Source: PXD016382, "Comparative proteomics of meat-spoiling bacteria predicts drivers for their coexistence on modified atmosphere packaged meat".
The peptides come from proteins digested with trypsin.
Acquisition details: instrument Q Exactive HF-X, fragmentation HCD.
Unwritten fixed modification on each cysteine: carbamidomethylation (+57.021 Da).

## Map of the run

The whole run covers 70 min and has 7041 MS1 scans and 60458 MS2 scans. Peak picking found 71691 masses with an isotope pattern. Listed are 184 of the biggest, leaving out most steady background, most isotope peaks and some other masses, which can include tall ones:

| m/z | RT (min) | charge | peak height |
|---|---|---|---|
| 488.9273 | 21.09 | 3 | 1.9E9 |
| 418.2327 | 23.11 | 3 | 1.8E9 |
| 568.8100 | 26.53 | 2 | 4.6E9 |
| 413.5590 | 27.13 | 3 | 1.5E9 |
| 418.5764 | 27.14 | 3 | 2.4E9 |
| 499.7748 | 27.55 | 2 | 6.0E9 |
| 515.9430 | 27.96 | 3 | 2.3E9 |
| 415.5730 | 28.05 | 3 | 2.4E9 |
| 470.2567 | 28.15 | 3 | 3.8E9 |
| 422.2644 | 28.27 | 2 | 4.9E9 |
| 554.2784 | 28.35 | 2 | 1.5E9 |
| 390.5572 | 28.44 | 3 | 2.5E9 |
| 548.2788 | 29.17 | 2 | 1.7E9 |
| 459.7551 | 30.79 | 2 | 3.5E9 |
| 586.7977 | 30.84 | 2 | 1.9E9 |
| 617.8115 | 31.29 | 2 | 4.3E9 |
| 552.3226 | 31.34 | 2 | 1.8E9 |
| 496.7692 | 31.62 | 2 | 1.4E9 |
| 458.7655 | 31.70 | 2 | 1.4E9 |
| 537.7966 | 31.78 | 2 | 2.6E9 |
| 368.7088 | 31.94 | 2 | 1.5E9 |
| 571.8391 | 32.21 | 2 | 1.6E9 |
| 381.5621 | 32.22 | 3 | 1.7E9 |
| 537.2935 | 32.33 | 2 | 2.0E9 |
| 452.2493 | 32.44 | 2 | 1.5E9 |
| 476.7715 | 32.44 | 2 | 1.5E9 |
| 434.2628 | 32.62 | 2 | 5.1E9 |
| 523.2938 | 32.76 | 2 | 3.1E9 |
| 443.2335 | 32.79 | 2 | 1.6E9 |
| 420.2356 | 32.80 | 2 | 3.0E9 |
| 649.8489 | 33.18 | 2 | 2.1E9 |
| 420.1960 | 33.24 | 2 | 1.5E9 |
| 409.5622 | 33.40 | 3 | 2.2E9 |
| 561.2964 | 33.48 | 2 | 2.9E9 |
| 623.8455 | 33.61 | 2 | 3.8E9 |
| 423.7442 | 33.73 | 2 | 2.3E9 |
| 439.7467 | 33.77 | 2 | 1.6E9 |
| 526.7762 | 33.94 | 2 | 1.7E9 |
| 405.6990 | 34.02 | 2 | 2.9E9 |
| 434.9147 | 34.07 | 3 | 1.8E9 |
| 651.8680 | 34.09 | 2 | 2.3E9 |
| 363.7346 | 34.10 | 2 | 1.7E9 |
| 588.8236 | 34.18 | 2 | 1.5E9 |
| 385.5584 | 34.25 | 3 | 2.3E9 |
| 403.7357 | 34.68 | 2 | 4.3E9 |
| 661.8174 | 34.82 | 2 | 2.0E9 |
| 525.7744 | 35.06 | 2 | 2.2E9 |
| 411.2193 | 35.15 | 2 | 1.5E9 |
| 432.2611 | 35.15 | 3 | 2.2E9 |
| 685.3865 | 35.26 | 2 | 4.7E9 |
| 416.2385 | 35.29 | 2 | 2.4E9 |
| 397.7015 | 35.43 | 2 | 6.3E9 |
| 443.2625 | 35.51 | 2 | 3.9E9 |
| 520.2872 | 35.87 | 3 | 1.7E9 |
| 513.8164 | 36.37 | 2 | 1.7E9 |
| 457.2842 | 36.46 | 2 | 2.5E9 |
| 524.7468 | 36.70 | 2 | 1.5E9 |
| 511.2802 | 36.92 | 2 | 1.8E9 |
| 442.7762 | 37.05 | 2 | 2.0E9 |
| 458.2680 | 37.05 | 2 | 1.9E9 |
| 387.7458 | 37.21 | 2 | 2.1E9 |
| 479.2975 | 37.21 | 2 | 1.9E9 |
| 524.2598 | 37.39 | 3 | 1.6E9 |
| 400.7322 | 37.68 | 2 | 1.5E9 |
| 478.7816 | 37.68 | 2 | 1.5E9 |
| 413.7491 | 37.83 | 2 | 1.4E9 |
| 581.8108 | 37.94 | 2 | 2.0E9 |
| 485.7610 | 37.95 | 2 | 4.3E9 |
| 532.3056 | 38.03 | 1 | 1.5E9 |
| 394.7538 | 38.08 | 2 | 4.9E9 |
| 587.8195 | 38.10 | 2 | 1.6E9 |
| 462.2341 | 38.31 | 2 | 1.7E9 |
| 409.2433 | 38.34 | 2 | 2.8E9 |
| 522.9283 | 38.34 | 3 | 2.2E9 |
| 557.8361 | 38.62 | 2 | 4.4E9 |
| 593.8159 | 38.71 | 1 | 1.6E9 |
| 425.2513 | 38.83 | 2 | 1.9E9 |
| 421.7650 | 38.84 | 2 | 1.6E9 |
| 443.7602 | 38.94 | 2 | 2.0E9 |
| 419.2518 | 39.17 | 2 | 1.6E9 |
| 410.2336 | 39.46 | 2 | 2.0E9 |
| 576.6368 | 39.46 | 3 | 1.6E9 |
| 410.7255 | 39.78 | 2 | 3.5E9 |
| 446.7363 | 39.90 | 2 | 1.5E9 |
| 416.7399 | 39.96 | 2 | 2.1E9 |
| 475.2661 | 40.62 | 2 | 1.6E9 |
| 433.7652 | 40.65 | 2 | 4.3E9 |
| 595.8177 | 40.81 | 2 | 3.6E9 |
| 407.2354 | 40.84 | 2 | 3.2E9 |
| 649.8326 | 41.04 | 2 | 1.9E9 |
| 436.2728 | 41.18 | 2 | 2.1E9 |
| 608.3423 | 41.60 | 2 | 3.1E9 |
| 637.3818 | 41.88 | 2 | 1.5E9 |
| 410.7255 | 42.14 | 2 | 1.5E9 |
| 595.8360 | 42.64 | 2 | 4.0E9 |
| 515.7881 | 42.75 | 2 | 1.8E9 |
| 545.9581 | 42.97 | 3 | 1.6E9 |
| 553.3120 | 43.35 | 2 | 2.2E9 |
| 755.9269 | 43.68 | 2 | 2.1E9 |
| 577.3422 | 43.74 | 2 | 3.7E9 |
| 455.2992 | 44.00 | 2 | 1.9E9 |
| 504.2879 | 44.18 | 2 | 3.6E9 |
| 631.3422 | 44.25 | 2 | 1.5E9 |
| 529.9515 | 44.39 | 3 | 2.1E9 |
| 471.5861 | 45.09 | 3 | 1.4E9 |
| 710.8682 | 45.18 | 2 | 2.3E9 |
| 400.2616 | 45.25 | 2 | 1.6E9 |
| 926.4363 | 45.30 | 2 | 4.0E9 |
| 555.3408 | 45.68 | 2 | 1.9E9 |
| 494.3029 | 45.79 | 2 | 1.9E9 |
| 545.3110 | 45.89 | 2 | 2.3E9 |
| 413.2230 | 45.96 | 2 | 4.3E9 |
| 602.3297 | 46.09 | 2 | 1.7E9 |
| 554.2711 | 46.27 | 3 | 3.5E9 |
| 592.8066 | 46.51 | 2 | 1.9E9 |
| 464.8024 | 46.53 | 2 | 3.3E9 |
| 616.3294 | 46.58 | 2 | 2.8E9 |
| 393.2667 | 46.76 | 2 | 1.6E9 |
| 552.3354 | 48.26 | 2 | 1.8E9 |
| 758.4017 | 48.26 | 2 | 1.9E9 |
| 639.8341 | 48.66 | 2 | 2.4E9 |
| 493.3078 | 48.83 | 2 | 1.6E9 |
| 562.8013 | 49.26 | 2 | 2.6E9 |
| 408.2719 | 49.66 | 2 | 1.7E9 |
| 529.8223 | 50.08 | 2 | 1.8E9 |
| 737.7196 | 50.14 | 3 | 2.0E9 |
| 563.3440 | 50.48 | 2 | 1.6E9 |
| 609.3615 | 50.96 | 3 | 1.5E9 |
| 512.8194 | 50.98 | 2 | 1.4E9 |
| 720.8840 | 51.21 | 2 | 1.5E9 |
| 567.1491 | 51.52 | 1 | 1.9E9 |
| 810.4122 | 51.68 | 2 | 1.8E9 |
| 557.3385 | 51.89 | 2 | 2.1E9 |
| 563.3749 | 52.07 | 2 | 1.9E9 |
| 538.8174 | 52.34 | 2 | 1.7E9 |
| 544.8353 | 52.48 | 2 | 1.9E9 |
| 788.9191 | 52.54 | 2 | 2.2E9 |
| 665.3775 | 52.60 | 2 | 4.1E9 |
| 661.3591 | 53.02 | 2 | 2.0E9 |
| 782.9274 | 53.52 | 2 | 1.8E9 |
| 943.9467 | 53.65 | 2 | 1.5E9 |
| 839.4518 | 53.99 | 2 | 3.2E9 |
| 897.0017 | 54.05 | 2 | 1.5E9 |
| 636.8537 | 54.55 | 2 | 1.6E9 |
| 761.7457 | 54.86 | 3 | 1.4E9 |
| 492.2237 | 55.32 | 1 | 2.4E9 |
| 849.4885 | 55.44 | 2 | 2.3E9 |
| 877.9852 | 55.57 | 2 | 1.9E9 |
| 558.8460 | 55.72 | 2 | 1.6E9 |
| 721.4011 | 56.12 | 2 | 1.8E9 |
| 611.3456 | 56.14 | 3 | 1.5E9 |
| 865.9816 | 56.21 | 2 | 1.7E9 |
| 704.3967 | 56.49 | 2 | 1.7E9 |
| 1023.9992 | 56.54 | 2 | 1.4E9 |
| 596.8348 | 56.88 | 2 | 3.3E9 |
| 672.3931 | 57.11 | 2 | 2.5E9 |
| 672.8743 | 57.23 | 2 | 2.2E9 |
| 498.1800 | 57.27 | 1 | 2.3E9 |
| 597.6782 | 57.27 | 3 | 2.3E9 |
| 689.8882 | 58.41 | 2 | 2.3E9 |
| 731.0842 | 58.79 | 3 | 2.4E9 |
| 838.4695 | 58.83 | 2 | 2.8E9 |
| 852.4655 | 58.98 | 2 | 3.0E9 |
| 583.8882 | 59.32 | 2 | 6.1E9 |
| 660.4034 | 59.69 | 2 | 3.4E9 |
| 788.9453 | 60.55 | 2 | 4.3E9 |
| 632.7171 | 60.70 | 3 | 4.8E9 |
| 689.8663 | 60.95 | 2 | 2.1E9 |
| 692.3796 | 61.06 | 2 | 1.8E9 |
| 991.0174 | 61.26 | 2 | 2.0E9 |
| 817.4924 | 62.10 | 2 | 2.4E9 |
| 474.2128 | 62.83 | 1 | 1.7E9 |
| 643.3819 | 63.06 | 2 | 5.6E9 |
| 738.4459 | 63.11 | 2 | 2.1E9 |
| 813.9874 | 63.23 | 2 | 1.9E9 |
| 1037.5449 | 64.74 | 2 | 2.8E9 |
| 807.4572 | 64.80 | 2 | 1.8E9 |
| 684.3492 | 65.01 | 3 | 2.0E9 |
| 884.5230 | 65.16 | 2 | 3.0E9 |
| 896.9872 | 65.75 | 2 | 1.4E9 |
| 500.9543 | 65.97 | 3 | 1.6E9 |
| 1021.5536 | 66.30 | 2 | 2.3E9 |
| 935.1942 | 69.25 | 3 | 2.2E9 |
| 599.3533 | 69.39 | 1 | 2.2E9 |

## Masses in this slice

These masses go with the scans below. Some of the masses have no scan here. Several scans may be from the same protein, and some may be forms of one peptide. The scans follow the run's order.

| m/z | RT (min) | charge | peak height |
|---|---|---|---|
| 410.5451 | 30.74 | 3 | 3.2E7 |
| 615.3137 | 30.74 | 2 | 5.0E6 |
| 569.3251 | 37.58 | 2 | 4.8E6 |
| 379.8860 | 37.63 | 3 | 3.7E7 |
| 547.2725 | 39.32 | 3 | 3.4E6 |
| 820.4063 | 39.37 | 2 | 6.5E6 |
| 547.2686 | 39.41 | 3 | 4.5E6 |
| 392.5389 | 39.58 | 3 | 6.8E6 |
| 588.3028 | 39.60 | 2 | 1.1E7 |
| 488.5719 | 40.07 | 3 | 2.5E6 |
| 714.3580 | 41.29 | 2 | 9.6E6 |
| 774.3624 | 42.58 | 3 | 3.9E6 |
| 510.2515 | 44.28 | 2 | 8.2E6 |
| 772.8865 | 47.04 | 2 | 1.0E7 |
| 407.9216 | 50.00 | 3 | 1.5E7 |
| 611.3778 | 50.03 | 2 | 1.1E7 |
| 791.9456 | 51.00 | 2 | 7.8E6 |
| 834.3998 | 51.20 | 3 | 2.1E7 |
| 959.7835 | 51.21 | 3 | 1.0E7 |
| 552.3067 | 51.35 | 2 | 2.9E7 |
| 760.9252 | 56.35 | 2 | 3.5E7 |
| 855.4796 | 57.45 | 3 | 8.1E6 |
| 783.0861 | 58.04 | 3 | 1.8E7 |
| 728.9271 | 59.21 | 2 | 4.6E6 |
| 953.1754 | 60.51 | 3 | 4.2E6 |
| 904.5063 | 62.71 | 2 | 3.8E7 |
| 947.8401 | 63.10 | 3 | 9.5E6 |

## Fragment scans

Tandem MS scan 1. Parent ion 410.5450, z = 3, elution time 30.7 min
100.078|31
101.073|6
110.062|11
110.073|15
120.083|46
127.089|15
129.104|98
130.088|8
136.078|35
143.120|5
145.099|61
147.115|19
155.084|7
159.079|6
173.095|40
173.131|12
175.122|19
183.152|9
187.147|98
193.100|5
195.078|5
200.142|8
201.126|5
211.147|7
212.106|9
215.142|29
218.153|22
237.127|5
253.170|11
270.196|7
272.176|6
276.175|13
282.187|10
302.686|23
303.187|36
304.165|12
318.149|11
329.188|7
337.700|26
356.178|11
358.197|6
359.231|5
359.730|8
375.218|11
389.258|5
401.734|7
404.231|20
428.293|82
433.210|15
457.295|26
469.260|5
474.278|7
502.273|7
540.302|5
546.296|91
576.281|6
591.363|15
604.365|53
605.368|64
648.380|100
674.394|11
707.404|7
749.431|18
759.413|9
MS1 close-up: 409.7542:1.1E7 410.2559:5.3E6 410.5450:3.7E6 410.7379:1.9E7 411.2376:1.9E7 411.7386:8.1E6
Best hit: AFHLANGDTQR
Confidence: 0.90
Alternative assignments: none
Explained peaks:
* 120.083 = immonium F
* 303.187 = y2
* 404.231 = y3
* 175.122 = y1
* 110.073 = immonium H
* 356.178 = b3
* 101.073 = immonium Q
* 576.281 = y5
* 540.302 = b5
* 469.260 = b4

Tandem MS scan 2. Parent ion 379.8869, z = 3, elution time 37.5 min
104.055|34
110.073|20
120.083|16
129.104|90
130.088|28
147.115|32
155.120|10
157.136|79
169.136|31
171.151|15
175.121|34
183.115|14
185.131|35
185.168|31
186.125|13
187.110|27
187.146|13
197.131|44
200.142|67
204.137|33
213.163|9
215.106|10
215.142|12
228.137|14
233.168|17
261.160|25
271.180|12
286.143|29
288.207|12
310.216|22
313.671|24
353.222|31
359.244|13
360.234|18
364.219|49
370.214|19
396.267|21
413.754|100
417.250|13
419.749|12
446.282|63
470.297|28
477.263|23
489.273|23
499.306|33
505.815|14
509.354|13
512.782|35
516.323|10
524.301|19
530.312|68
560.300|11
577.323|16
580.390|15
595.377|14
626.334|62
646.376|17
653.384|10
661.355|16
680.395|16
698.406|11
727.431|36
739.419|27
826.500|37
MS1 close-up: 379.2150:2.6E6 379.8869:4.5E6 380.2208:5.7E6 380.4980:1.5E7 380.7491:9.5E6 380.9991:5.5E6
Best hit: IADVIHEVGGK
Confidence: 0.99
Alternative assignments: none
Explained peaks:
* 129.104 = y1-H2O
* 157.136 = a2
* 626.334 = y6
* 512.782 = y10^2
* 185.131 = b2
* 204.137 = y2
* 147.115 = y1
* 286.143 = internal-ADV
* 130.088 = y1-NH3
* 187.110 = y2-NH3
* 739.419 = y7
* 261.160 = y3
* 313.671 = y6^2
* 477.263 = y9^2
* 489.273 = y5
* 110.073 = immonium H
* 370.214 = y7^2
* 186.125 = y2-H2O
* 419.749 = y8^2
Likely interfering peptide: AKPVIAIVGRPNVGK/4 at m/z 380.50, with b2 200.142, b4 396.267, y4 417.250, b5 509.354, b6 580.390, y7 727.431, y8 826.500

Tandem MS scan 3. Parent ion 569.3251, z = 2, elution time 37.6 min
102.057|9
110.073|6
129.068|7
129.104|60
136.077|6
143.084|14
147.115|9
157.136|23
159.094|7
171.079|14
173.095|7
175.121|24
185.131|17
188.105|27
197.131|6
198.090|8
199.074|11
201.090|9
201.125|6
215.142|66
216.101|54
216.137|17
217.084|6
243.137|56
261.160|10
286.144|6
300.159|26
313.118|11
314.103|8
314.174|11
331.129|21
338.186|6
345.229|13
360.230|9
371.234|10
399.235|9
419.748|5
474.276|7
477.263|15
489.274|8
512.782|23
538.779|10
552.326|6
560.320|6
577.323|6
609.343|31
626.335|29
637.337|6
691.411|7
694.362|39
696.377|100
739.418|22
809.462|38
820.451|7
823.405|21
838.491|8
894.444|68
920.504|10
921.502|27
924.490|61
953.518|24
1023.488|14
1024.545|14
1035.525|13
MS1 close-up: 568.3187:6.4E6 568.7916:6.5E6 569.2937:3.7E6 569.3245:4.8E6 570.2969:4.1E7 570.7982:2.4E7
The same neutral mass as scan 2, in a different charge state and at about the same time. Recurring here: that scan's y1, y3, y5, y6, y7, y8^2, y9^2 and y10^2.
Best hit: IADVIHEVGGK
Confidence: 0.99
Alternative assignments: none
Explained peaks:
* 129.104 = y1-H2O
* 626.335 = y6
* 300.159 = b3
* 953.518 = y9
* 157.136 = a2
* 512.782 = y10^2
* 739.418 = y7
* 185.131 = b2
* 477.263 = y9^2
* 261.160 = y3
* 360.230 = y4
* 102.057 = immonium E
* 147.115 = y1
* 838.491 = y8
* 489.274 = y5
* 286.144 = internal-ADV
* 560.320 = prec-H2O^2
* 110.073 = immonium H
* 419.748 = y8^2
Likely interfering peptide: LEAEGYEGIR/2 at m/z 568.79, with y1 175.121, b2 243.137, b3 314.174, y3 345.229, y4 474.276, y5 637.337, y6 694.362, y7 823.405, y8 894.444, y9 1023.488

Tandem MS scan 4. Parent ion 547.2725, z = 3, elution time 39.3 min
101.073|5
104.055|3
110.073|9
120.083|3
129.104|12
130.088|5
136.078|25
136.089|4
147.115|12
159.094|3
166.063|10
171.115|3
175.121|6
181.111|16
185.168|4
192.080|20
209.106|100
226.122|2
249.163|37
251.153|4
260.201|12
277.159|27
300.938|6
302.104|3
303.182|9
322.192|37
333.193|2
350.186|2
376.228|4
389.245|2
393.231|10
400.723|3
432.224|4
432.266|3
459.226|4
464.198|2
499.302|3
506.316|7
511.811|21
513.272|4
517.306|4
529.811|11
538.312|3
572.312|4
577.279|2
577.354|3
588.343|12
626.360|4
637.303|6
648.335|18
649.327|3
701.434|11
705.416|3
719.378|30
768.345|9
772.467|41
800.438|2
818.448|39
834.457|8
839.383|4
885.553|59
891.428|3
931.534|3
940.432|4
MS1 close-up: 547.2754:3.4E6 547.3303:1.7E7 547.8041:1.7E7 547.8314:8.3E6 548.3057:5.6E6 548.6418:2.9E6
Best hit: NKTDLQTAMNDNFK
Confidence: 0.90
Alternative assignments: none
Explained peaks:
* 277.159 = y2-NH3
* 129.104 = y1-H2O
* 147.115 = y1
* 768.345 = y6
* 637.303 = y5
* 130.088 = y1-NH3
* 101.073 = immonium Q
* 572.312 = b5
* 839.383 = y7
* 459.226 = b4
* 940.432 = y8
* 120.083 = immonium F
* 104.055 = immonium M
* 226.122 = b2-NH3
Likely interfering peptide: AHLALAQELK/2 at m/z 547.33, with b2 209.106, y2 260.201, b3 322.192, y3 389.245, b4 393.231, b5 506.316, y4 517.306, b6 577.354, y5 588.343, y6 701.434, b7 705.416, y7 772.467, b8 834.457, y8 885.553

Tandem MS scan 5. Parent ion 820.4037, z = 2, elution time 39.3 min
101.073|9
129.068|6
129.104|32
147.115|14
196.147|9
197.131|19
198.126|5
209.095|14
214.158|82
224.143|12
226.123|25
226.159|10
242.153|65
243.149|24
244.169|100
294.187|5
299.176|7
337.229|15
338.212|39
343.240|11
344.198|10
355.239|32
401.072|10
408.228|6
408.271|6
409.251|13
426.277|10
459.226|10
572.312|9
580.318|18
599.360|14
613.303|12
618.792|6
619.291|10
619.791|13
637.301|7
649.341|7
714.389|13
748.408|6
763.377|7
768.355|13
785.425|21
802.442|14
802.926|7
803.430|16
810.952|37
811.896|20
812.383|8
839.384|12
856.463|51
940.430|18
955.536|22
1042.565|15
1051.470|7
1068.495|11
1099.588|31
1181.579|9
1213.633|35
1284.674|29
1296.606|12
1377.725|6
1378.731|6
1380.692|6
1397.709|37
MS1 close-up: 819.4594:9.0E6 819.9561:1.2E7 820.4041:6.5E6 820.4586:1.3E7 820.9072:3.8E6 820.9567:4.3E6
Same neutral mass as scan 4, in a different charge state and at about the same time. The peaks in common include that scan's b4, b5, y1, y5, y7 and y8.
Best hit: NKTDLQTAMNDNFK
Confidence: 0.99
Alternative assignments: none
Explained peaks:
* 129.104 = y1-H2O
* 226.123 = b2-NH3
* 243.149 = b2
* 811.896 = prec-NH3^2
* 940.430 = y8
* 147.115 = y1
* 839.384 = y7
* 1296.606 = y11
* 1068.495 = y9
* 459.226 = b4
* 344.198 = b3
* 619.291 = y5-H2O
* 1181.579 = y10
* 101.073 = immonium Q
* 572.312 = b5
* 637.301 = y5
* 763.377 = y13^2
* 1051.470 = y9-NH3
* 408.228 = y3
* 294.187 = y2

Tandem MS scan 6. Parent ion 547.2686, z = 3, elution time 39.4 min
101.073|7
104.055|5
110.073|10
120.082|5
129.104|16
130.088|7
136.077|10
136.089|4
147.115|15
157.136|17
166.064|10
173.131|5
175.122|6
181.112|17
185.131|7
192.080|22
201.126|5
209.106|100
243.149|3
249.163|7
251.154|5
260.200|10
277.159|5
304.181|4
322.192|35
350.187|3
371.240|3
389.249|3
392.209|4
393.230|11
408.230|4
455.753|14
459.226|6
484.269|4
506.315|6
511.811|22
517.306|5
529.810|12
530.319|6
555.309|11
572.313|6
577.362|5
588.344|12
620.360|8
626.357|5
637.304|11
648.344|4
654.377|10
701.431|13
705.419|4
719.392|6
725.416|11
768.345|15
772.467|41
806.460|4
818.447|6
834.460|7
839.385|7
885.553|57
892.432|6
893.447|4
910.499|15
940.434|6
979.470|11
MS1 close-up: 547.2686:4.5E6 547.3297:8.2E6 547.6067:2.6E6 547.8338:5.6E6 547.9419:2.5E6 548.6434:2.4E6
The same neutral mass as scan 5, at another charge and at about the same time. Recurring here: that scan's b2, b4, b5, y1, y3, y5, y7 and y8.
Best hit: NKTDLQTAMNDNFK
Confidence: 0.90
Alternative assignments: none
Explained peaks:
* 129.104 = y1-H2O
* 147.115 = y1
* 768.345 = y6
* 637.304 = y5
* 101.073 = immonium Q
* 130.088 = y1-NH3
* 839.385 = y7
* 572.313 = b5
* 940.434 = y8
* 459.226 = b4
* 120.082 = immonium F
* 104.055 = immonium M
* 277.159 = y2-NH3
* 392.209 = b7-H2O^2
* 408.230 = y3
* 243.149 = b2
Likely interfering peptide: AHLALAQELK/2 at m/z 547.33, with b2 209.106, y2 260.200, b3 322.192, y3 389.249, b4 393.230, b5 506.315, y4 517.306, y5 588.344, y6 701.431, b7 705.419, y7 772.467, b8 834.460, y8 885.553

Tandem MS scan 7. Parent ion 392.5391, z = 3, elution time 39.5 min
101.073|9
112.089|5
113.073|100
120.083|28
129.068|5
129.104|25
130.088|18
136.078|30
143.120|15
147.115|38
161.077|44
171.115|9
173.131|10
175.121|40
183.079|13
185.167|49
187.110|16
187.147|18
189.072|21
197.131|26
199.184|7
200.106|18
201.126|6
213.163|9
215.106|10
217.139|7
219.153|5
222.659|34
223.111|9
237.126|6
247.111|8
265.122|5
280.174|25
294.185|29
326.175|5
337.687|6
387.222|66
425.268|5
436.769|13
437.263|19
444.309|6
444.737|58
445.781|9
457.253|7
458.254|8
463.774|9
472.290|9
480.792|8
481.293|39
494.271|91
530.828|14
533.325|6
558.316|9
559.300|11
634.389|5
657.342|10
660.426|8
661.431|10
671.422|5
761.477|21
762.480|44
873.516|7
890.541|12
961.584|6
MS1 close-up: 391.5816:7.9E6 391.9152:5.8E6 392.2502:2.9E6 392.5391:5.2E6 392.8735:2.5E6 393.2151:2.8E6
Best hit: GMVDVDDLRR
Confidence: 0.99
Alternative assignments: none
Explained peaks:
* 494.271 = y8^2
* 387.222 = y6^2
* 444.737 = y7^2
* 161.077 = a2
* 175.121 = y1
* 222.659 = y3^2
* 280.174 = y4^2
* 189.072 = b2
* 657.342 = y5-NH3
* 337.687 = y5^2
* 444.309 = y3
* 112.089 = immonium R-NH3

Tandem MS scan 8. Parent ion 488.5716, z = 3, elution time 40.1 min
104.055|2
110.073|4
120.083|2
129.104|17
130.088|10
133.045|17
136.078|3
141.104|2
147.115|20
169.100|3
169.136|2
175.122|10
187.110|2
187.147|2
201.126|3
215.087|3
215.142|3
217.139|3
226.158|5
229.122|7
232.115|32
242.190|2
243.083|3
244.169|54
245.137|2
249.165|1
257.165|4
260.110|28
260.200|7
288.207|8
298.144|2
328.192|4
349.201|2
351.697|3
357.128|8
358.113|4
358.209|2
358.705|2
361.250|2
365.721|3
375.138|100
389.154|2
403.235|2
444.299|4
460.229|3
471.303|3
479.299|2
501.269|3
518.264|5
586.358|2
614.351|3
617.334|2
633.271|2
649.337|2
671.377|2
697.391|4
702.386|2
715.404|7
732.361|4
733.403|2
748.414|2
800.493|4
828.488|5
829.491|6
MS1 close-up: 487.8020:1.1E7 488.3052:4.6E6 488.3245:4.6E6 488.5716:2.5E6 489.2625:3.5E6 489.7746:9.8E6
Best hit: SNDKGMVDVDDLR
Confidence: 0.90
Alternative assignments: none
Explained peaks:
* 175.122 = y1
* 288.207 = y2
* 518.264 = y4
* 732.361 = y6
* 633.271 = b6
* 617.334 = y5
* 403.235 = y3
* 104.055 = immonium M

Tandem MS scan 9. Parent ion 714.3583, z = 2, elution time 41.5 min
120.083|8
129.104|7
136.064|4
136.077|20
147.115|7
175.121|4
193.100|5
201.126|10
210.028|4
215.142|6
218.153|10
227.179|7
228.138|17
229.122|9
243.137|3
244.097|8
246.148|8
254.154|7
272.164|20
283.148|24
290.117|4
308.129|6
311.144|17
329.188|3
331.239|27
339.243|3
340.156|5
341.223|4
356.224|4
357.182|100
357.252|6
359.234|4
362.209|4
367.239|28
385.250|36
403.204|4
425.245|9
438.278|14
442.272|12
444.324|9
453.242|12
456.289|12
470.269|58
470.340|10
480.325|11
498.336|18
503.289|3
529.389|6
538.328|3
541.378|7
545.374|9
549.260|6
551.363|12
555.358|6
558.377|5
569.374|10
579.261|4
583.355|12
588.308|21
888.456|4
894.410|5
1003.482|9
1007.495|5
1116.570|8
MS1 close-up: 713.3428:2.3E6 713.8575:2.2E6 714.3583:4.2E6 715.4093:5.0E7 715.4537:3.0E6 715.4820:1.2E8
Best hit: YGSIIDTVGNNM(+15.99)K
Confidence: 0.90
Alternative assignments: YFIDSNVPESQK selected as M+1 - 0.10
More than one sequence is compatible with the scan.
Explained peaks (top candidate):
* 136.077 = immonium Y
* 1003.482 = b10-NH3
* 147.115 = y1
* 129.104 = y1-H2O
* 308.129 = b3
* 894.410 = y8
* 1007.495 = y9
* 193.100 = a2
* 888.456 = b9-H2O
* 579.261 = y5
* 290.117 = b3-H2O
* 403.204 = b4-H2O

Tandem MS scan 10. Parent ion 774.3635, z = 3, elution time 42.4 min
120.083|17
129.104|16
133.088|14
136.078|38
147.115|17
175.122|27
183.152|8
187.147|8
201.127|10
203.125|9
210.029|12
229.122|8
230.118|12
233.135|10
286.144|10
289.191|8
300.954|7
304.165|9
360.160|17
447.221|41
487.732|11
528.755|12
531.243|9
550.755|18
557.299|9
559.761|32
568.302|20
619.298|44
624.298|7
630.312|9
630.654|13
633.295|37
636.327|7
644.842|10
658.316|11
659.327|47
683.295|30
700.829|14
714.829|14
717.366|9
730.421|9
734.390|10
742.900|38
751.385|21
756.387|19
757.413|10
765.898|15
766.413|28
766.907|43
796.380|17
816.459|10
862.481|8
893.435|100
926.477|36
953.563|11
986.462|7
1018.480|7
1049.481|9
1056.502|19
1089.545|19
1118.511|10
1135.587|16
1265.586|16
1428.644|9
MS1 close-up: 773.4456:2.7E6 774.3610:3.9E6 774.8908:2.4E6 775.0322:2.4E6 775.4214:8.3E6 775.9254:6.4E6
Best hit: LSNHNHGVDSGFYPLGSCTMK
Confidence: 0.90
Alternative assignments: none
Explained peaks:
* 893.435 = y8
* 447.221 = y8^2
* 136.078 = immonium Y
* 633.295 = b12^2
* 559.761 = b11^2
* 683.295 = y6
* 1056.502 = y9
* 550.755 = b11-H2O^2
* 147.115 = y1
* 120.083 = immonium F
* 796.380 = y7
* 129.104 = y1-H2O
* 1265.586 = b12
* 714.829 = b13^2
* 528.755 = y9^2
* 487.732 = b9^2
* 1118.511 = b11
* 201.127 = b2
* 1428.644 = b13

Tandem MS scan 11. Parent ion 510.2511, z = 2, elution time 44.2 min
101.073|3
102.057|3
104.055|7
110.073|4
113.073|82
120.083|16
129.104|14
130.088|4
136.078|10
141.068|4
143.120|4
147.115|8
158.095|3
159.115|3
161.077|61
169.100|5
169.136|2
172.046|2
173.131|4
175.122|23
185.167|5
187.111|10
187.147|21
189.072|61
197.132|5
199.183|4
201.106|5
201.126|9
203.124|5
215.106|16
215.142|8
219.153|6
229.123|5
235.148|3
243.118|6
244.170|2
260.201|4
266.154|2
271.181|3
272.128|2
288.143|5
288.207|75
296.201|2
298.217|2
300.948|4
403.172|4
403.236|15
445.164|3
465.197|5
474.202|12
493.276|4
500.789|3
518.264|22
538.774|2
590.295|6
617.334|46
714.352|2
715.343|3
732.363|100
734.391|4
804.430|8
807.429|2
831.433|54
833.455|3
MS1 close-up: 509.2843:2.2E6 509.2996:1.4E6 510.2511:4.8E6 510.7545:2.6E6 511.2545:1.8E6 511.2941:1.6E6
Against scan 7, the neutral mass is about 156.11 Da lighter. The peaks in common include that scan's b2 and y1. Shifted by that mass: that scan's y3 to 288.207 (y2 here).
Best hit: GMVDVDDLR
Confidence: 0.99
Alternative assignments: none
Explained peaks:
* 732.363 = y6
* 288.207 = y2
* 161.077 = a2
* 189.072 = b2
* 831.433 = y7
* 617.334 = y5
* 175.122 = y1
* 518.264 = y4
* 215.106 = internal-VD
* 403.236 = y3
* 187.111 = internal-VD-CO
* 201.126 = internal-DL-CO
* 104.055 = immonium M
* 288.143 = b3
* 229.123 = internal-DL
* 403.172 = b4
* 715.343 = y6-NH3
* 271.181 = y2-NH3
* 158.095 = y1-NH3
* 445.164 = internal-DVDD
* 714.352 = y6-H2O

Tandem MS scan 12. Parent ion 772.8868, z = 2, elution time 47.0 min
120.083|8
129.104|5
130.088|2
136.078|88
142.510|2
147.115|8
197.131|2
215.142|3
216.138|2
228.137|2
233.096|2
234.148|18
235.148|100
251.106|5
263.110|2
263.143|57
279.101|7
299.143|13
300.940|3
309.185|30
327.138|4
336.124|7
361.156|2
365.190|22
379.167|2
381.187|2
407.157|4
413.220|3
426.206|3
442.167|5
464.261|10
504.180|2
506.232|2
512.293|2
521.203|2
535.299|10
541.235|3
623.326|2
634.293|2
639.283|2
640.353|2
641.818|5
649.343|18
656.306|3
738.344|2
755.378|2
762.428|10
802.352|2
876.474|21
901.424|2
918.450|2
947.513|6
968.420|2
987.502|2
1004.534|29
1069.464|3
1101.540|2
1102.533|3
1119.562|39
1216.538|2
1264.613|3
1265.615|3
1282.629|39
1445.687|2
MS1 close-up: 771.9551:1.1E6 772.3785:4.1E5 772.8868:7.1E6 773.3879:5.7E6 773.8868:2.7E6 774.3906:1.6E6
Best hit: VYYDGANLNAVMSK
Confidence: 0.99
Alternative assignments: none
Explained peaks:
* 235.148 = a2
* 136.078 = immonium Y
* 263.143 = b2
* 1282.629 = y12
* 1119.562 = y11
* 1004.534 = y10
* 365.190 = y3
* 876.474 = y8
* 649.343 = y6
* 234.148 = y2
* 299.143 = internal-YY-CO
* 762.428 = y7
* 464.261 = y4
* 535.299 = y5
* 147.115 = y1
* 279.101 = internal-YD
* 336.124 = internal-YDG
* 947.513 = y9
* 442.167 = internal-YYD
* 641.818 = y12^2
* 129.104 = y1-H2O
* 251.106 = internal-YD-CO
* 327.138 = internal-YY
* 1102.533 = y11-NH3
* 1265.615 = y12-H2O 13C
* 426.206 = b3
* 541.235 = b4
* 413.220 = internal-ANLN
* 1264.613 = y12-H2O
* 130.088 = y1-NH3
* 1445.687 = y13
* 216.138 = y2-H2O
* 987.502 = y10-NH3
* 228.137 = internal-NL

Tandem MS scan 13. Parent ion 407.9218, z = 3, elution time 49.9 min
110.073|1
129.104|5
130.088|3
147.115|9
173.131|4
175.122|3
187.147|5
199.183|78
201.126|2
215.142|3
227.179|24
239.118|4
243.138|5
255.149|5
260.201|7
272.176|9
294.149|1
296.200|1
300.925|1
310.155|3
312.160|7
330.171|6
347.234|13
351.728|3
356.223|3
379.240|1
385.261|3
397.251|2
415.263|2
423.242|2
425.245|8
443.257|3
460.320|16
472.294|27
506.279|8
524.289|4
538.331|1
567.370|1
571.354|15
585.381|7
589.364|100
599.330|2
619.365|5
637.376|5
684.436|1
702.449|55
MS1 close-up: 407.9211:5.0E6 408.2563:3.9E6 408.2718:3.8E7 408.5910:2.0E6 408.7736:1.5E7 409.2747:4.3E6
Best hit: THALTLLSIPR
Confidence: 0.99
Alternative assignments: none
Explained peaks:
* 472.294 = y4
* 272.176 = y2
* 506.279 = b5-H2O
* 585.381 = y5
* 255.149 = y2-NH3
* 619.365 = b6-H2O
* 637.376 = b6
* 524.289 = b5
* 239.118 = b2
* 310.155 = b3
* 385.261 = y3
* 175.122 = y1
* 423.242 = b4
* 567.370 = y5-H2O
* 110.073 = immonium H

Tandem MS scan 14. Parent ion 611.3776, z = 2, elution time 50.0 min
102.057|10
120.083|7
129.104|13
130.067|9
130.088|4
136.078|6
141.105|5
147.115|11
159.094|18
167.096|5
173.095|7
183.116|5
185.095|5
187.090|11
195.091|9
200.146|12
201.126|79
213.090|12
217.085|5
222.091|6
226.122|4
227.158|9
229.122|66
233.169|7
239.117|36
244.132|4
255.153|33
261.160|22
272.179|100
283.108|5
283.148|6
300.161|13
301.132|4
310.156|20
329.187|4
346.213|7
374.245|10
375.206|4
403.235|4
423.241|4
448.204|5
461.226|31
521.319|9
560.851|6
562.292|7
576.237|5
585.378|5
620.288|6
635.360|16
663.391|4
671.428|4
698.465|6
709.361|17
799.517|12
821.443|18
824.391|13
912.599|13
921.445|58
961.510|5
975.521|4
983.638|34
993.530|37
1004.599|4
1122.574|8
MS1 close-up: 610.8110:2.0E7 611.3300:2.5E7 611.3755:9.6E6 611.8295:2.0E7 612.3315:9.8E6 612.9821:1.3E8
The same neutral mass as scan 13, at another charge and at about the same time. The peaks in common include that scan's b2, b3, b4 and y5.
Best hit: THALTLLSIPR
Confidence: 0.90
Alternative assignments: none
Explained peaks:
* 239.117 = b2
* 983.638 = y9
* 310.156 = b3
* 912.599 = y8
* 799.517 = y7
* 698.465 = y6
* 560.851 = y10^2
* 585.378 = y5
* 423.241 = b4
Likely interfering peptide: VEATWNFINK/2 at m/z 611.33, with y1 147.115, b2 229.122, y2 261.160, b3 300.161, y3 374.245, y5 635.360, y6 821.443, y8 993.530, y9 1122.574

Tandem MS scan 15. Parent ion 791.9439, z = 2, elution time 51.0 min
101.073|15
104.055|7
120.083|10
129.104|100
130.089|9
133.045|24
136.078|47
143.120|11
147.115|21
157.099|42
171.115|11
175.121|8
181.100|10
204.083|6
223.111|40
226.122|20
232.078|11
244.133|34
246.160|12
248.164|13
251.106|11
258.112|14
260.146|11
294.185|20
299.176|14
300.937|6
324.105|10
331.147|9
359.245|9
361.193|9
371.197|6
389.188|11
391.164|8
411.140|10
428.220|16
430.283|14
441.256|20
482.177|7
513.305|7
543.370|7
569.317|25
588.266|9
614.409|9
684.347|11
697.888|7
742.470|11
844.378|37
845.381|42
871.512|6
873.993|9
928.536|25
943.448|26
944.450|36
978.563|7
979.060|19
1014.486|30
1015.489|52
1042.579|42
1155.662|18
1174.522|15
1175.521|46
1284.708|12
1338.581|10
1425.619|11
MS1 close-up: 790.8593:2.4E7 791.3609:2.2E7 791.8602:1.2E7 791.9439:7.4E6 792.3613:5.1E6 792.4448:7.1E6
Best hit: GLQELNGEQALALAR
Confidence: 0.99
Alternative assignments: none
Explained peaks:
* 1042.579 = y10
* 928.536 = y9
* 1155.662 = y11
* 428.220 = b4
* 101.073 = immonium Q
* 430.283 = y4
* 299.176 = b3
* 1284.708 = y12
* 246.160 = y2
* 143.120 = a2
* 171.115 = b2
* 742.470 = y7
* 359.245 = y3
* 614.409 = y6
* 175.121 = y1
* 697.888 = y13-H2O^2
* 543.370 = y5
* 871.512 = y8
* 371.197 = internal-LQE
Likely interfering peptide: GVSYCAVCDGAFFK/2 at m/z 790.86, with y1 147.115, b2 157.099, b3 244.133, y2 294.185, y3 441.256, y5 569.317, y6 684.347, y7 844.378, y8 943.448, y9 1014.486, y10 1174.522

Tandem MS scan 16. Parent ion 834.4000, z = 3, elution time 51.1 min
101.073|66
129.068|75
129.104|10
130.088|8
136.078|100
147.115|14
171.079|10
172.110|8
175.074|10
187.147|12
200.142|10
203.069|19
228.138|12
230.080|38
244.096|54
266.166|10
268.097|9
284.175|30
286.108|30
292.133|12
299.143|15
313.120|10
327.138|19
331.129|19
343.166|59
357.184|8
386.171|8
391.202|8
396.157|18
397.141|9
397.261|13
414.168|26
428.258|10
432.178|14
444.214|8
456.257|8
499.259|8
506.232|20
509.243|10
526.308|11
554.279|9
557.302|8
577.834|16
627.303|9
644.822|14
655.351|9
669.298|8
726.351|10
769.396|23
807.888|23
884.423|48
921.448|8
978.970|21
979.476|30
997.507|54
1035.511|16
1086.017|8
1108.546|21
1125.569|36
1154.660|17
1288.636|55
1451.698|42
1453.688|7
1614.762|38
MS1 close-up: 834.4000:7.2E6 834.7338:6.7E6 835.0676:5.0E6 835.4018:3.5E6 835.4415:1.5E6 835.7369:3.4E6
Best hit: GADSTIDNIYYYQLDNEELHK
Confidence: 0.99
Alternative assignments: none
Explained peaks:
* 136.078 = immonium Y
* 129.068 = b2
* 101.073 = a2
* 343.166 = internal-IDN
* 1288.636 = y10
* 997.507 = y8
* 244.096 = b3
* 884.423 = y7
* 1451.698 = y11
* 230.080 = internal-DN
* 1614.762 = y12
* 1125.569 = y9
* 284.175 = y2
* 979.476 = y15^2 13C
* 414.168 = b5-H2O
* 769.396 = y6
* 807.888 = y12^2
* 978.970 = y15^2
* 1108.546 = y9-NH3
* 506.232 = internal-DNIY
* 327.138 = internal-YY
* 203.069 = internal-DS
* 331.129 = b4
* 1035.511 = y16^2
* 299.143 = internal-YY-CO
* 147.115 = y1
* 644.822 = y10^2
* 432.178 = b5
* 397.261 = y3
* 292.133 = internal-YQ
* 228.138 = internal-NI
* 526.308 = y4
* 175.074 = internal-DS-CO
* 200.142 = internal-NI-CO
* 129.104 = y1-H2O
* 313.120 = b4-H2O
* 509.243 = internal-EELH
* 266.166 = y2-H2O
* 726.351 = y11^2
* 655.351 = y5
* 554.279 = y9-H2O^2
* 130.088 = y1-NH3
* 357.184 = internal-QLD
* 921.448 = y14^2
* 444.214 = internal-TIDN
* 499.259 = y8^2
* 391.202 = internal-NIY

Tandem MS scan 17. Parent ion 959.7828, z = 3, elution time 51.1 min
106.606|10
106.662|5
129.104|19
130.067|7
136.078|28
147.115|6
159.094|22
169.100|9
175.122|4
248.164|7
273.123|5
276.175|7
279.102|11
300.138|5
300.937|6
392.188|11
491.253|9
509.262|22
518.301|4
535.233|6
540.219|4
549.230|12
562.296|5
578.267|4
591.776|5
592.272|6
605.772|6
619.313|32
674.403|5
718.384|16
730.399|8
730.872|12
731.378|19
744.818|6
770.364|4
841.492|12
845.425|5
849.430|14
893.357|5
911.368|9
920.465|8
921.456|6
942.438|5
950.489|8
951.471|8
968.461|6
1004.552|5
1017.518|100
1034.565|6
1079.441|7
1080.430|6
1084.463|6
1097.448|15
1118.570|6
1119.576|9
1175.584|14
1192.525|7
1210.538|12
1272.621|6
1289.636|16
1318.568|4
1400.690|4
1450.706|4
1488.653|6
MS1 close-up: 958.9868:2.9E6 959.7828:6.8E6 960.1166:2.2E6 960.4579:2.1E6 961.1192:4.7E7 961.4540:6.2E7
Best hit: ENTKDCYWIYDVNGTPAMVGANETK selected as M+1
Confidence: 0.99
Alternative assignments: none
Explained peaks:
* 1017.518 = y10
* 619.313 = y6
* 136.078 = immonium Y
* 509.262 = y10^2
* 159.094 = immonium W
* 129.104 = y1-H2O
* 1289.636 = y13
* 718.384 = y7
* 1097.448 = b8
* 1175.584 = y12
* 849.430 = y8
* 1210.538 = b9
* 549.230 = b8^2
* 279.102 = internal-YD
* 392.188 = internal-IYD
* 911.368 = b7
* 1119.576 = y11 13C
* 491.253 = y4
* 169.100 = internal-PA
* 920.465 = y9
* 1079.441 = b8-H2O
* 248.164 = y2
* 1192.525 = b9-H2O
* 605.772 = b9^2
* 1080.430 = b8-NH3
* 147.115 = y1
* 744.818 = b11^2
* 1118.570 = y11
* 893.357 = b7-H2O
* 273.123 = internal-NGT
* 562.296 = y5
* 578.267 = internal-WIYD
* 540.219 = b8-H2O^2

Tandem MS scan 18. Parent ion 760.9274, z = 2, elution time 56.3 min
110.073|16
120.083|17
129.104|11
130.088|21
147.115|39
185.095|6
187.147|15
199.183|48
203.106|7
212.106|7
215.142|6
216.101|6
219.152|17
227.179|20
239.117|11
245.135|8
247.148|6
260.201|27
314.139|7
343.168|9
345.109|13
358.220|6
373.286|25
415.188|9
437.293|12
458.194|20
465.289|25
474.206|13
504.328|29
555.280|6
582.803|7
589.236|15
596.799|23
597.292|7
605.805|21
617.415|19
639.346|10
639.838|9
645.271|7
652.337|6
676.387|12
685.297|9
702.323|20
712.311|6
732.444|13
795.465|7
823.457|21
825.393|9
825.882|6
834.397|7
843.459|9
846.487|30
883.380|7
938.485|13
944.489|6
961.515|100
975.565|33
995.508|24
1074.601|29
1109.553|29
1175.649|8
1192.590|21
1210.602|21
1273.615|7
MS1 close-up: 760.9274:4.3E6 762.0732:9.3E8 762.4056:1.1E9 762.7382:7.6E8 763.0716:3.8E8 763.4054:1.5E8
Best hit: TTETLPLIFEQTK
Confidence: 0.90
Alternative assignments: none
Explained peaks:
* 147.115 = y1
* 975.565 = y8
* 130.088 = y1-NH3
* 120.083 = immonium F
* 415.188 = b4-H2O
* 314.139 = b3-H2O
* 203.106 = b2
* 652.337 = y5
* 185.095 = b2-H2O

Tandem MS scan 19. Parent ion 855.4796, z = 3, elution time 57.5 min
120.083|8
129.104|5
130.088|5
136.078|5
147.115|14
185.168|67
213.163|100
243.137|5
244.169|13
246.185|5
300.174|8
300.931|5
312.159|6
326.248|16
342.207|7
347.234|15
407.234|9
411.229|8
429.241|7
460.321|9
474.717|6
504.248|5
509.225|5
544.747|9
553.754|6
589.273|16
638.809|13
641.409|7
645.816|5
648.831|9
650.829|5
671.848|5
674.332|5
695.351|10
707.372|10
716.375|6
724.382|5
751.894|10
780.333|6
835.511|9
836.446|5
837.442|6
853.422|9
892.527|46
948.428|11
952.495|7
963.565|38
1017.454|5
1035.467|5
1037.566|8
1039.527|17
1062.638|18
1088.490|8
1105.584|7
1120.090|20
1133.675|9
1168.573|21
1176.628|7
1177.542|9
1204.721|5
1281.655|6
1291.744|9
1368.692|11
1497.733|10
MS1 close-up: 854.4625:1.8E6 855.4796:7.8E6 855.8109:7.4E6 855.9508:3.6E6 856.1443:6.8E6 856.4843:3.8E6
Best hit: VIIPDSAHGTNPASAAVAGFEVITVK
Confidence: 0.90
Alternative assignments: none
Explained peaks:
* 213.163 = b2
* 185.168 = a2
* 892.527 = y8
* 963.565 = y9
* 1120.090 = y23^2
* 1062.638 = y10
* 326.248 = b3
* 347.234 = y3
* 147.115 = y1
* 707.372 = b15-H2O^2
* 751.894 = b16^2
* 460.321 = y4
* 1291.744 = y13
* 1133.675 = y11
* 835.511 = y7
* 120.083 = immonium F
* 1105.584 = b11
* 1176.628 = y24^2
* 716.375 = b15^2
* 130.088 = y1-NH3
* 129.104 = y1-H2O
* 246.185 = y2
* 671.848 = b14-H2O^2
* 1204.721 = y12
Likely interfering peptide: VIESLESVEMAEFVK/2 at m/z 855.45, with b3 342.207, b4 429.241, y6 724.382, y7 853.422, y8 952.495, y9 1039.527, y10 1168.573, y11 1281.655, y12 1368.692, y13 1497.733

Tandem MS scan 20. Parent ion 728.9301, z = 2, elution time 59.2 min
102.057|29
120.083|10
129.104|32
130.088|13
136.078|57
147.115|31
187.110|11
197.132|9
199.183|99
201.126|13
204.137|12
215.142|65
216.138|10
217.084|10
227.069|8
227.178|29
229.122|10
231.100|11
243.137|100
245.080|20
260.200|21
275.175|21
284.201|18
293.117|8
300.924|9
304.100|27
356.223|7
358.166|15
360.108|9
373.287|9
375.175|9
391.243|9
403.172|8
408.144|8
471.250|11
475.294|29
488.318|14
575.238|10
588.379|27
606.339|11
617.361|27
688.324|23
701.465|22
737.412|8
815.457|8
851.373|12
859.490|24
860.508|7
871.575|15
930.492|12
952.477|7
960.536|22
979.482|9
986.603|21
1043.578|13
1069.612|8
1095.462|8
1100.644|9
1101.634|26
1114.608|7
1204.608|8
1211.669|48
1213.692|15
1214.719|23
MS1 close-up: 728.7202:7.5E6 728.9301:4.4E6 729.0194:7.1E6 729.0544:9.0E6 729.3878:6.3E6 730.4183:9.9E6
Best hit: LELDN(+0.98)GLIISIAGK
Confidence: 0.99
Alternative assignments: none
Explained peaks:
* 243.137 = b2
* 215.142 = a2
* 129.104 = y1-H2O
* 147.115 = y1
* 475.294 = y5
* 102.057 = immonium E
* 588.379 = y6
* 1101.634 = y11
* 1214.719 = y12
* 701.465 = y7
* 986.603 = y10
* 275.175 = y3
* 284.201 = internal-GLI
* 871.575 = y9
* 358.166 = internal-ELD
* 130.088 = y1-NH3
* 204.137 = y2
* 187.110 = y2-NH3
* 471.250 = b4
* 356.223 = b3

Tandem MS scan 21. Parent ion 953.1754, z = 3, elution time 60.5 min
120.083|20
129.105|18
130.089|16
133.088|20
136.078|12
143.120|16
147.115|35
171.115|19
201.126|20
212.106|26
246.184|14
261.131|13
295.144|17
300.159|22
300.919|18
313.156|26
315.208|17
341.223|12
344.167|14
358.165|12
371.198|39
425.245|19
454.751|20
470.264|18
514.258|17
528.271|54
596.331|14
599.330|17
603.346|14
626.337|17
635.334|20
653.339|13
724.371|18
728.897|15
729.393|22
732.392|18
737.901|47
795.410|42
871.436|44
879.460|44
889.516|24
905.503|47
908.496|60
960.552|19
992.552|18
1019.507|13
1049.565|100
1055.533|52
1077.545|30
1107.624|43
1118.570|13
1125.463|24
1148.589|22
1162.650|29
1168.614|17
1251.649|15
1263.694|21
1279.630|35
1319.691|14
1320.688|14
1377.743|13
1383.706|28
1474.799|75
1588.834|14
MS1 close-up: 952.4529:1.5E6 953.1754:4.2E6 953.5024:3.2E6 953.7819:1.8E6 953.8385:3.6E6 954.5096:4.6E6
Best hit: VVDHTTAALM(+15.99)LTNPNTLGLFEEDIVK
Confidence: 0.99
Alternative assignments: none
Explained peaks:
* 1049.565 = y9
* 1474.799 = y13
* 908.496 = b9
* 528.271 = b10^2
* 1055.533 = b10
* 737.901 = y13^2
* 879.460 = y7
* 795.410 = b8
* 147.115 = y1
* 1162.650 = y10
* 1383.706 = b13
* 212.106 = internal-NP
* 313.156 = internal-TNP
* 729.393 = y13-NH3^2
* 1263.694 = y11
* 454.751 = b9^2
* 120.083 = immonium F
* 635.334 = b12^2
* 724.371 = b7
* 992.552 = y8
* 732.392 = y6
* 129.105 = y1-H2O
* 295.144 = internal-TNP-H2O
* 626.337 = b12-H2O^2
* 1168.614 = b11
* 130.089 = y1-NH3
* 728.897 = y13-H2O^2
* 1251.649 = b12-H2O
* 246.184 = y2
* 1588.834 = y14
* 603.346 = y5
* 261.131 = internal-LM(+15.99)
* 653.339 = b6
* 1377.743 = y12
* 358.165 = internal-EDI
Likely interfering peptide: IGVDEIMAGDPGVFQVMK/2 at m/z 953.49, with b2 171.115, b5 514.258, y8 905.503, y11 1148.589, y12 1279.630

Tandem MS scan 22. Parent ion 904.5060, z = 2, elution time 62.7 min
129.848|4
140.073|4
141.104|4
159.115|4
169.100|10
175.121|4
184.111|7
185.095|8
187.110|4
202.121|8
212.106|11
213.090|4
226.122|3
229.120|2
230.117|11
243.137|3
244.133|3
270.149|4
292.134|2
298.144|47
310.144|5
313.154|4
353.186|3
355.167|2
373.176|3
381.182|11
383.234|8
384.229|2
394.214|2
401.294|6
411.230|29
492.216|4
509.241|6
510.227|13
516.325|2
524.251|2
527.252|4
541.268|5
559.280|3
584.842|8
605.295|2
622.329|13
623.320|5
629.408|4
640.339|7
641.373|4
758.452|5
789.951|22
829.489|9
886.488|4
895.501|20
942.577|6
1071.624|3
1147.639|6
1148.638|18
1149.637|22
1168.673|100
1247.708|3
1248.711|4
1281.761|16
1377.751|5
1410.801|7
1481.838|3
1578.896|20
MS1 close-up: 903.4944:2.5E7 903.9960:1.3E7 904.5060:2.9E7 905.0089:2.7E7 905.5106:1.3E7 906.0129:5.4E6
Best hit: QTPAELPELAELDLIR
Confidence: 0.99
Alternative assignments: none
Explained peaks:
* 1168.673 = y10
* 298.144 = internal-PAE
* 411.230 = internal-PAEL
* 789.951 = y14^2
* 895.501 = prec-H2O^2
* 1578.896 = y14
* 1281.761 = y11
* 622.329 = b6-H2O
* 510.227 = b5-NH3
* 230.117 = b2
* 212.106 = b2-H2O
* 381.182 = b4-NH3
* 169.100 = internal-PA
* 829.489 = y7
* 584.842 = y10^2
* 202.121 = a2
* 640.339 = b6
* 1410.801 = y12
* 942.577 = y8
* 401.294 = y3
* 509.241 = b5-H2O
* 310.144 = b3-NH3
* 758.452 = y6
* 175.121 = y1
* 527.252 = b5
* 141.104 = internal-PA-CO
* 270.149 = internal-TPA
* 213.090 = b2-NH3
* 629.408 = y5
* 1481.838 = y13
* 1071.624 = y9
* 243.137 = internal-EL
* 229.120 = internal-LD
* 516.325 = y4

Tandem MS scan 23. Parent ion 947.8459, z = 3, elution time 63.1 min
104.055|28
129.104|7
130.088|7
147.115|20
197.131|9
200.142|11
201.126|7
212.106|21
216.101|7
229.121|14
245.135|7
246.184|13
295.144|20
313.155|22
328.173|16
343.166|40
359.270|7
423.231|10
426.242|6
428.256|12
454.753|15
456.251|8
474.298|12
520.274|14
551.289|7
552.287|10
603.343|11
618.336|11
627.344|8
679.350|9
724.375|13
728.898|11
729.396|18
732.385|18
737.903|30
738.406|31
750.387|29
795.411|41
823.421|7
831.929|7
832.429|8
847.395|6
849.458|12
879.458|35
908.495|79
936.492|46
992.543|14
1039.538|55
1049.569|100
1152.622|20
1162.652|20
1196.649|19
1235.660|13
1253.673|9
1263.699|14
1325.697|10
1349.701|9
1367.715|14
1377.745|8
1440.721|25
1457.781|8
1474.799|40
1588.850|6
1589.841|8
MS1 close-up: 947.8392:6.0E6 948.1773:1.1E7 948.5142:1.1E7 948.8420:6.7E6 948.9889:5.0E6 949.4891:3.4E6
Against scan 21, the neutral mass is about 15.99 Da lighter. The peaks in common include scan 21's y8, y9, y10, y11, y12, y13, y13^2 and y14. Moved by the same mass, divided by the ion's charge: that scan's b10 to 1039.538, b10^2 to 520.274, b11 to 1152.622, b12^2 to 627.344, b13 to 1367.715.
Best hit: VVDHTTAALMLTNPNTLGLFEEDIVK
Confidence: 0.99
Alternative assignments: none
Explained peaks:
* 1049.569 = y9
* 908.495 = b9
* 1039.538 = b10
* 795.411 = b8
* 1474.799 = y13
* 879.458 = y7
* 738.406 = y13^2 13C
* 737.903 = y13^2
* 104.055 = immonium M
* 313.155 = internal-TNP
* 212.106 = internal-NP
* 295.144 = internal-TNP-H2O
* 1152.622 = b11
* 1162.652 = y10
* 147.115 = y1
* 729.396 = y13-NH3^2
* 732.385 = y6
* 454.753 = b9^2
* 229.121 = internal-DI
* 520.274 = b10^2
* 1367.715 = b13
* 1263.699 = y11
* 992.543 = y8
* 724.375 = b7
* 1235.660 = b12-H2O
* 246.184 = y2
* 474.298 = y4
* 603.343 = y5
* 728.898 = y13-H2O^2
* 618.336 = b12-H2O^2
* 552.287 = b5
* 1253.673 = b12
* 1349.701 = b13-H2O
* 832.429 = b16-NH3^2 13C
* 627.344 = b12^2
* 1377.745 = y12
* 1589.841 = y14 13C
* 1457.781 = y13-NH3
* 130.088 = y1-NH3
* 216.101 = internal-TN
* 245.135 = internal-LM
* 129.104 = y1-H2O
* 201.126 = internal-DI-CO
* 831.929 = b16-NH3^2
* 359.270 = y3
* 1588.850 = y14
* 426.242 = internal-LTNP

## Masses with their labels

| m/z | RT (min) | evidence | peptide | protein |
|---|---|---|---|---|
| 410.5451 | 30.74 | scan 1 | AFHLANGDTQR | gcvPB |
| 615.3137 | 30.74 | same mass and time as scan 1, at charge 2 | AFHLANGDTQR | gcvPB |
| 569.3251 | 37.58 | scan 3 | IADVIHEVGGK | gcvPB |
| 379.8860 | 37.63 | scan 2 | IADVIHEVGGK | gcvPB |
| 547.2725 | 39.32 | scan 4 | NKTDLQTAMNDNFK | DUF4430 domain-containing protein (A0A1D2K1T0) |
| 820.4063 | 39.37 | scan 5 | NKTDLQTAMNDNFK | DUF4430 domain-containing protein (A0A1D2K1T0) |
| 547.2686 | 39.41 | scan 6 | NKTDLQTAMNDNFK | DUF4430 domain-containing protein (A0A1D2K1T0) |
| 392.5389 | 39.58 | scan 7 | GMVDVDDLRR | gcvPB |
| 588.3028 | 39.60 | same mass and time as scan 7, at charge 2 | GMVDVDDLRR | gcvPB |
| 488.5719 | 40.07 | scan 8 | SNDKGMVDVDDLR | gcvPB |
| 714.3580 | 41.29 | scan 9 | YGSIIDTVGNNM(+15.99)K | LytR family transcriptional regulator (A0A1D2LB03) |
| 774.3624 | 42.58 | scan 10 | LSNHNHGVDSGFYPLGSCTMK | gcvPB |
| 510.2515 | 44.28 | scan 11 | GMVDVDDLR | gcvPB |
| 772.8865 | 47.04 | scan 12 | VYYDGANLNAVMSK | gcvPB |
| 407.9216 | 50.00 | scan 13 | THALTLLSIPR | LytR family transcriptional regulator (A0A1D2LB03) |
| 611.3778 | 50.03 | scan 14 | THALTLLSIPR | LytR family transcriptional regulator (A0A1D2LB03) |
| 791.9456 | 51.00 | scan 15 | GLQELNGEQALALAR | LytR family transcriptional regulator (A0A1D2LB03) |
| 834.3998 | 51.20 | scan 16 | GADSTIDNIYYYQLDNEELHK | LytR family transcriptional regulator (A0A1D2LB03) |
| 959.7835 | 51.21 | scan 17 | ENTKDCYWIYDVNGTPAMVGANETK selected as M+1 | DUF4430 domain-containing protein (A0A1D2K1T0) |
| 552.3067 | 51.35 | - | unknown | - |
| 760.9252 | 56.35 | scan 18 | TTETLPLIFEQTK | gcvPB |
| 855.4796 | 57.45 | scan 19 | VIIPDSAHGTNPASAAVAGFEVITVK | gcvPB |
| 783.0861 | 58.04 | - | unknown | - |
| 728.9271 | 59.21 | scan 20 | LELDN(+0.98)GLIISIAGK | DUF4430 domain-containing protein (A0A1D2K1T0) |
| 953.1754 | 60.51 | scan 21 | VVDHTTAALM(+15.99)LTNPNTLGLFEEDIVK | gcvPB |
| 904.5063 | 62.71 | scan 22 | QTPAELPELAELDLIR | gcvPB |
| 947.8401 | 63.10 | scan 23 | VVDHTTAALMLTNPNTLGLFEEDIVK | gcvPB |

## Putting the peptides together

- Scans 1, 2, 3, 7, 8, 10, 11, 12, 18, 19, 21, 22 and 23: 11 peptides of Probable glycine dehydrogenase (decarboxylating) subunit 2 (gcvPB, A0A2X0QD22). These scans cover residues 2-14, 43-58, 63-83, 153-163 and 166-256 of its 486 residues.
- Scans 4, 5, 6, 17 and 20: 3 peptides of DUF4430 domain-containing protein (CNY62_03205, A0A1D2K1T0). These scans cover residues 60-87 and 94-118 of its 132 residues.
- Scans 9, 13, 14, 15 and 16: 4 peptides of LytR family transcriptional regulator (CNY62_07020, A0A1D2LB03). These scans cover residues 108-118, 207-221, 255-267 and 298-318 of its 359 residues.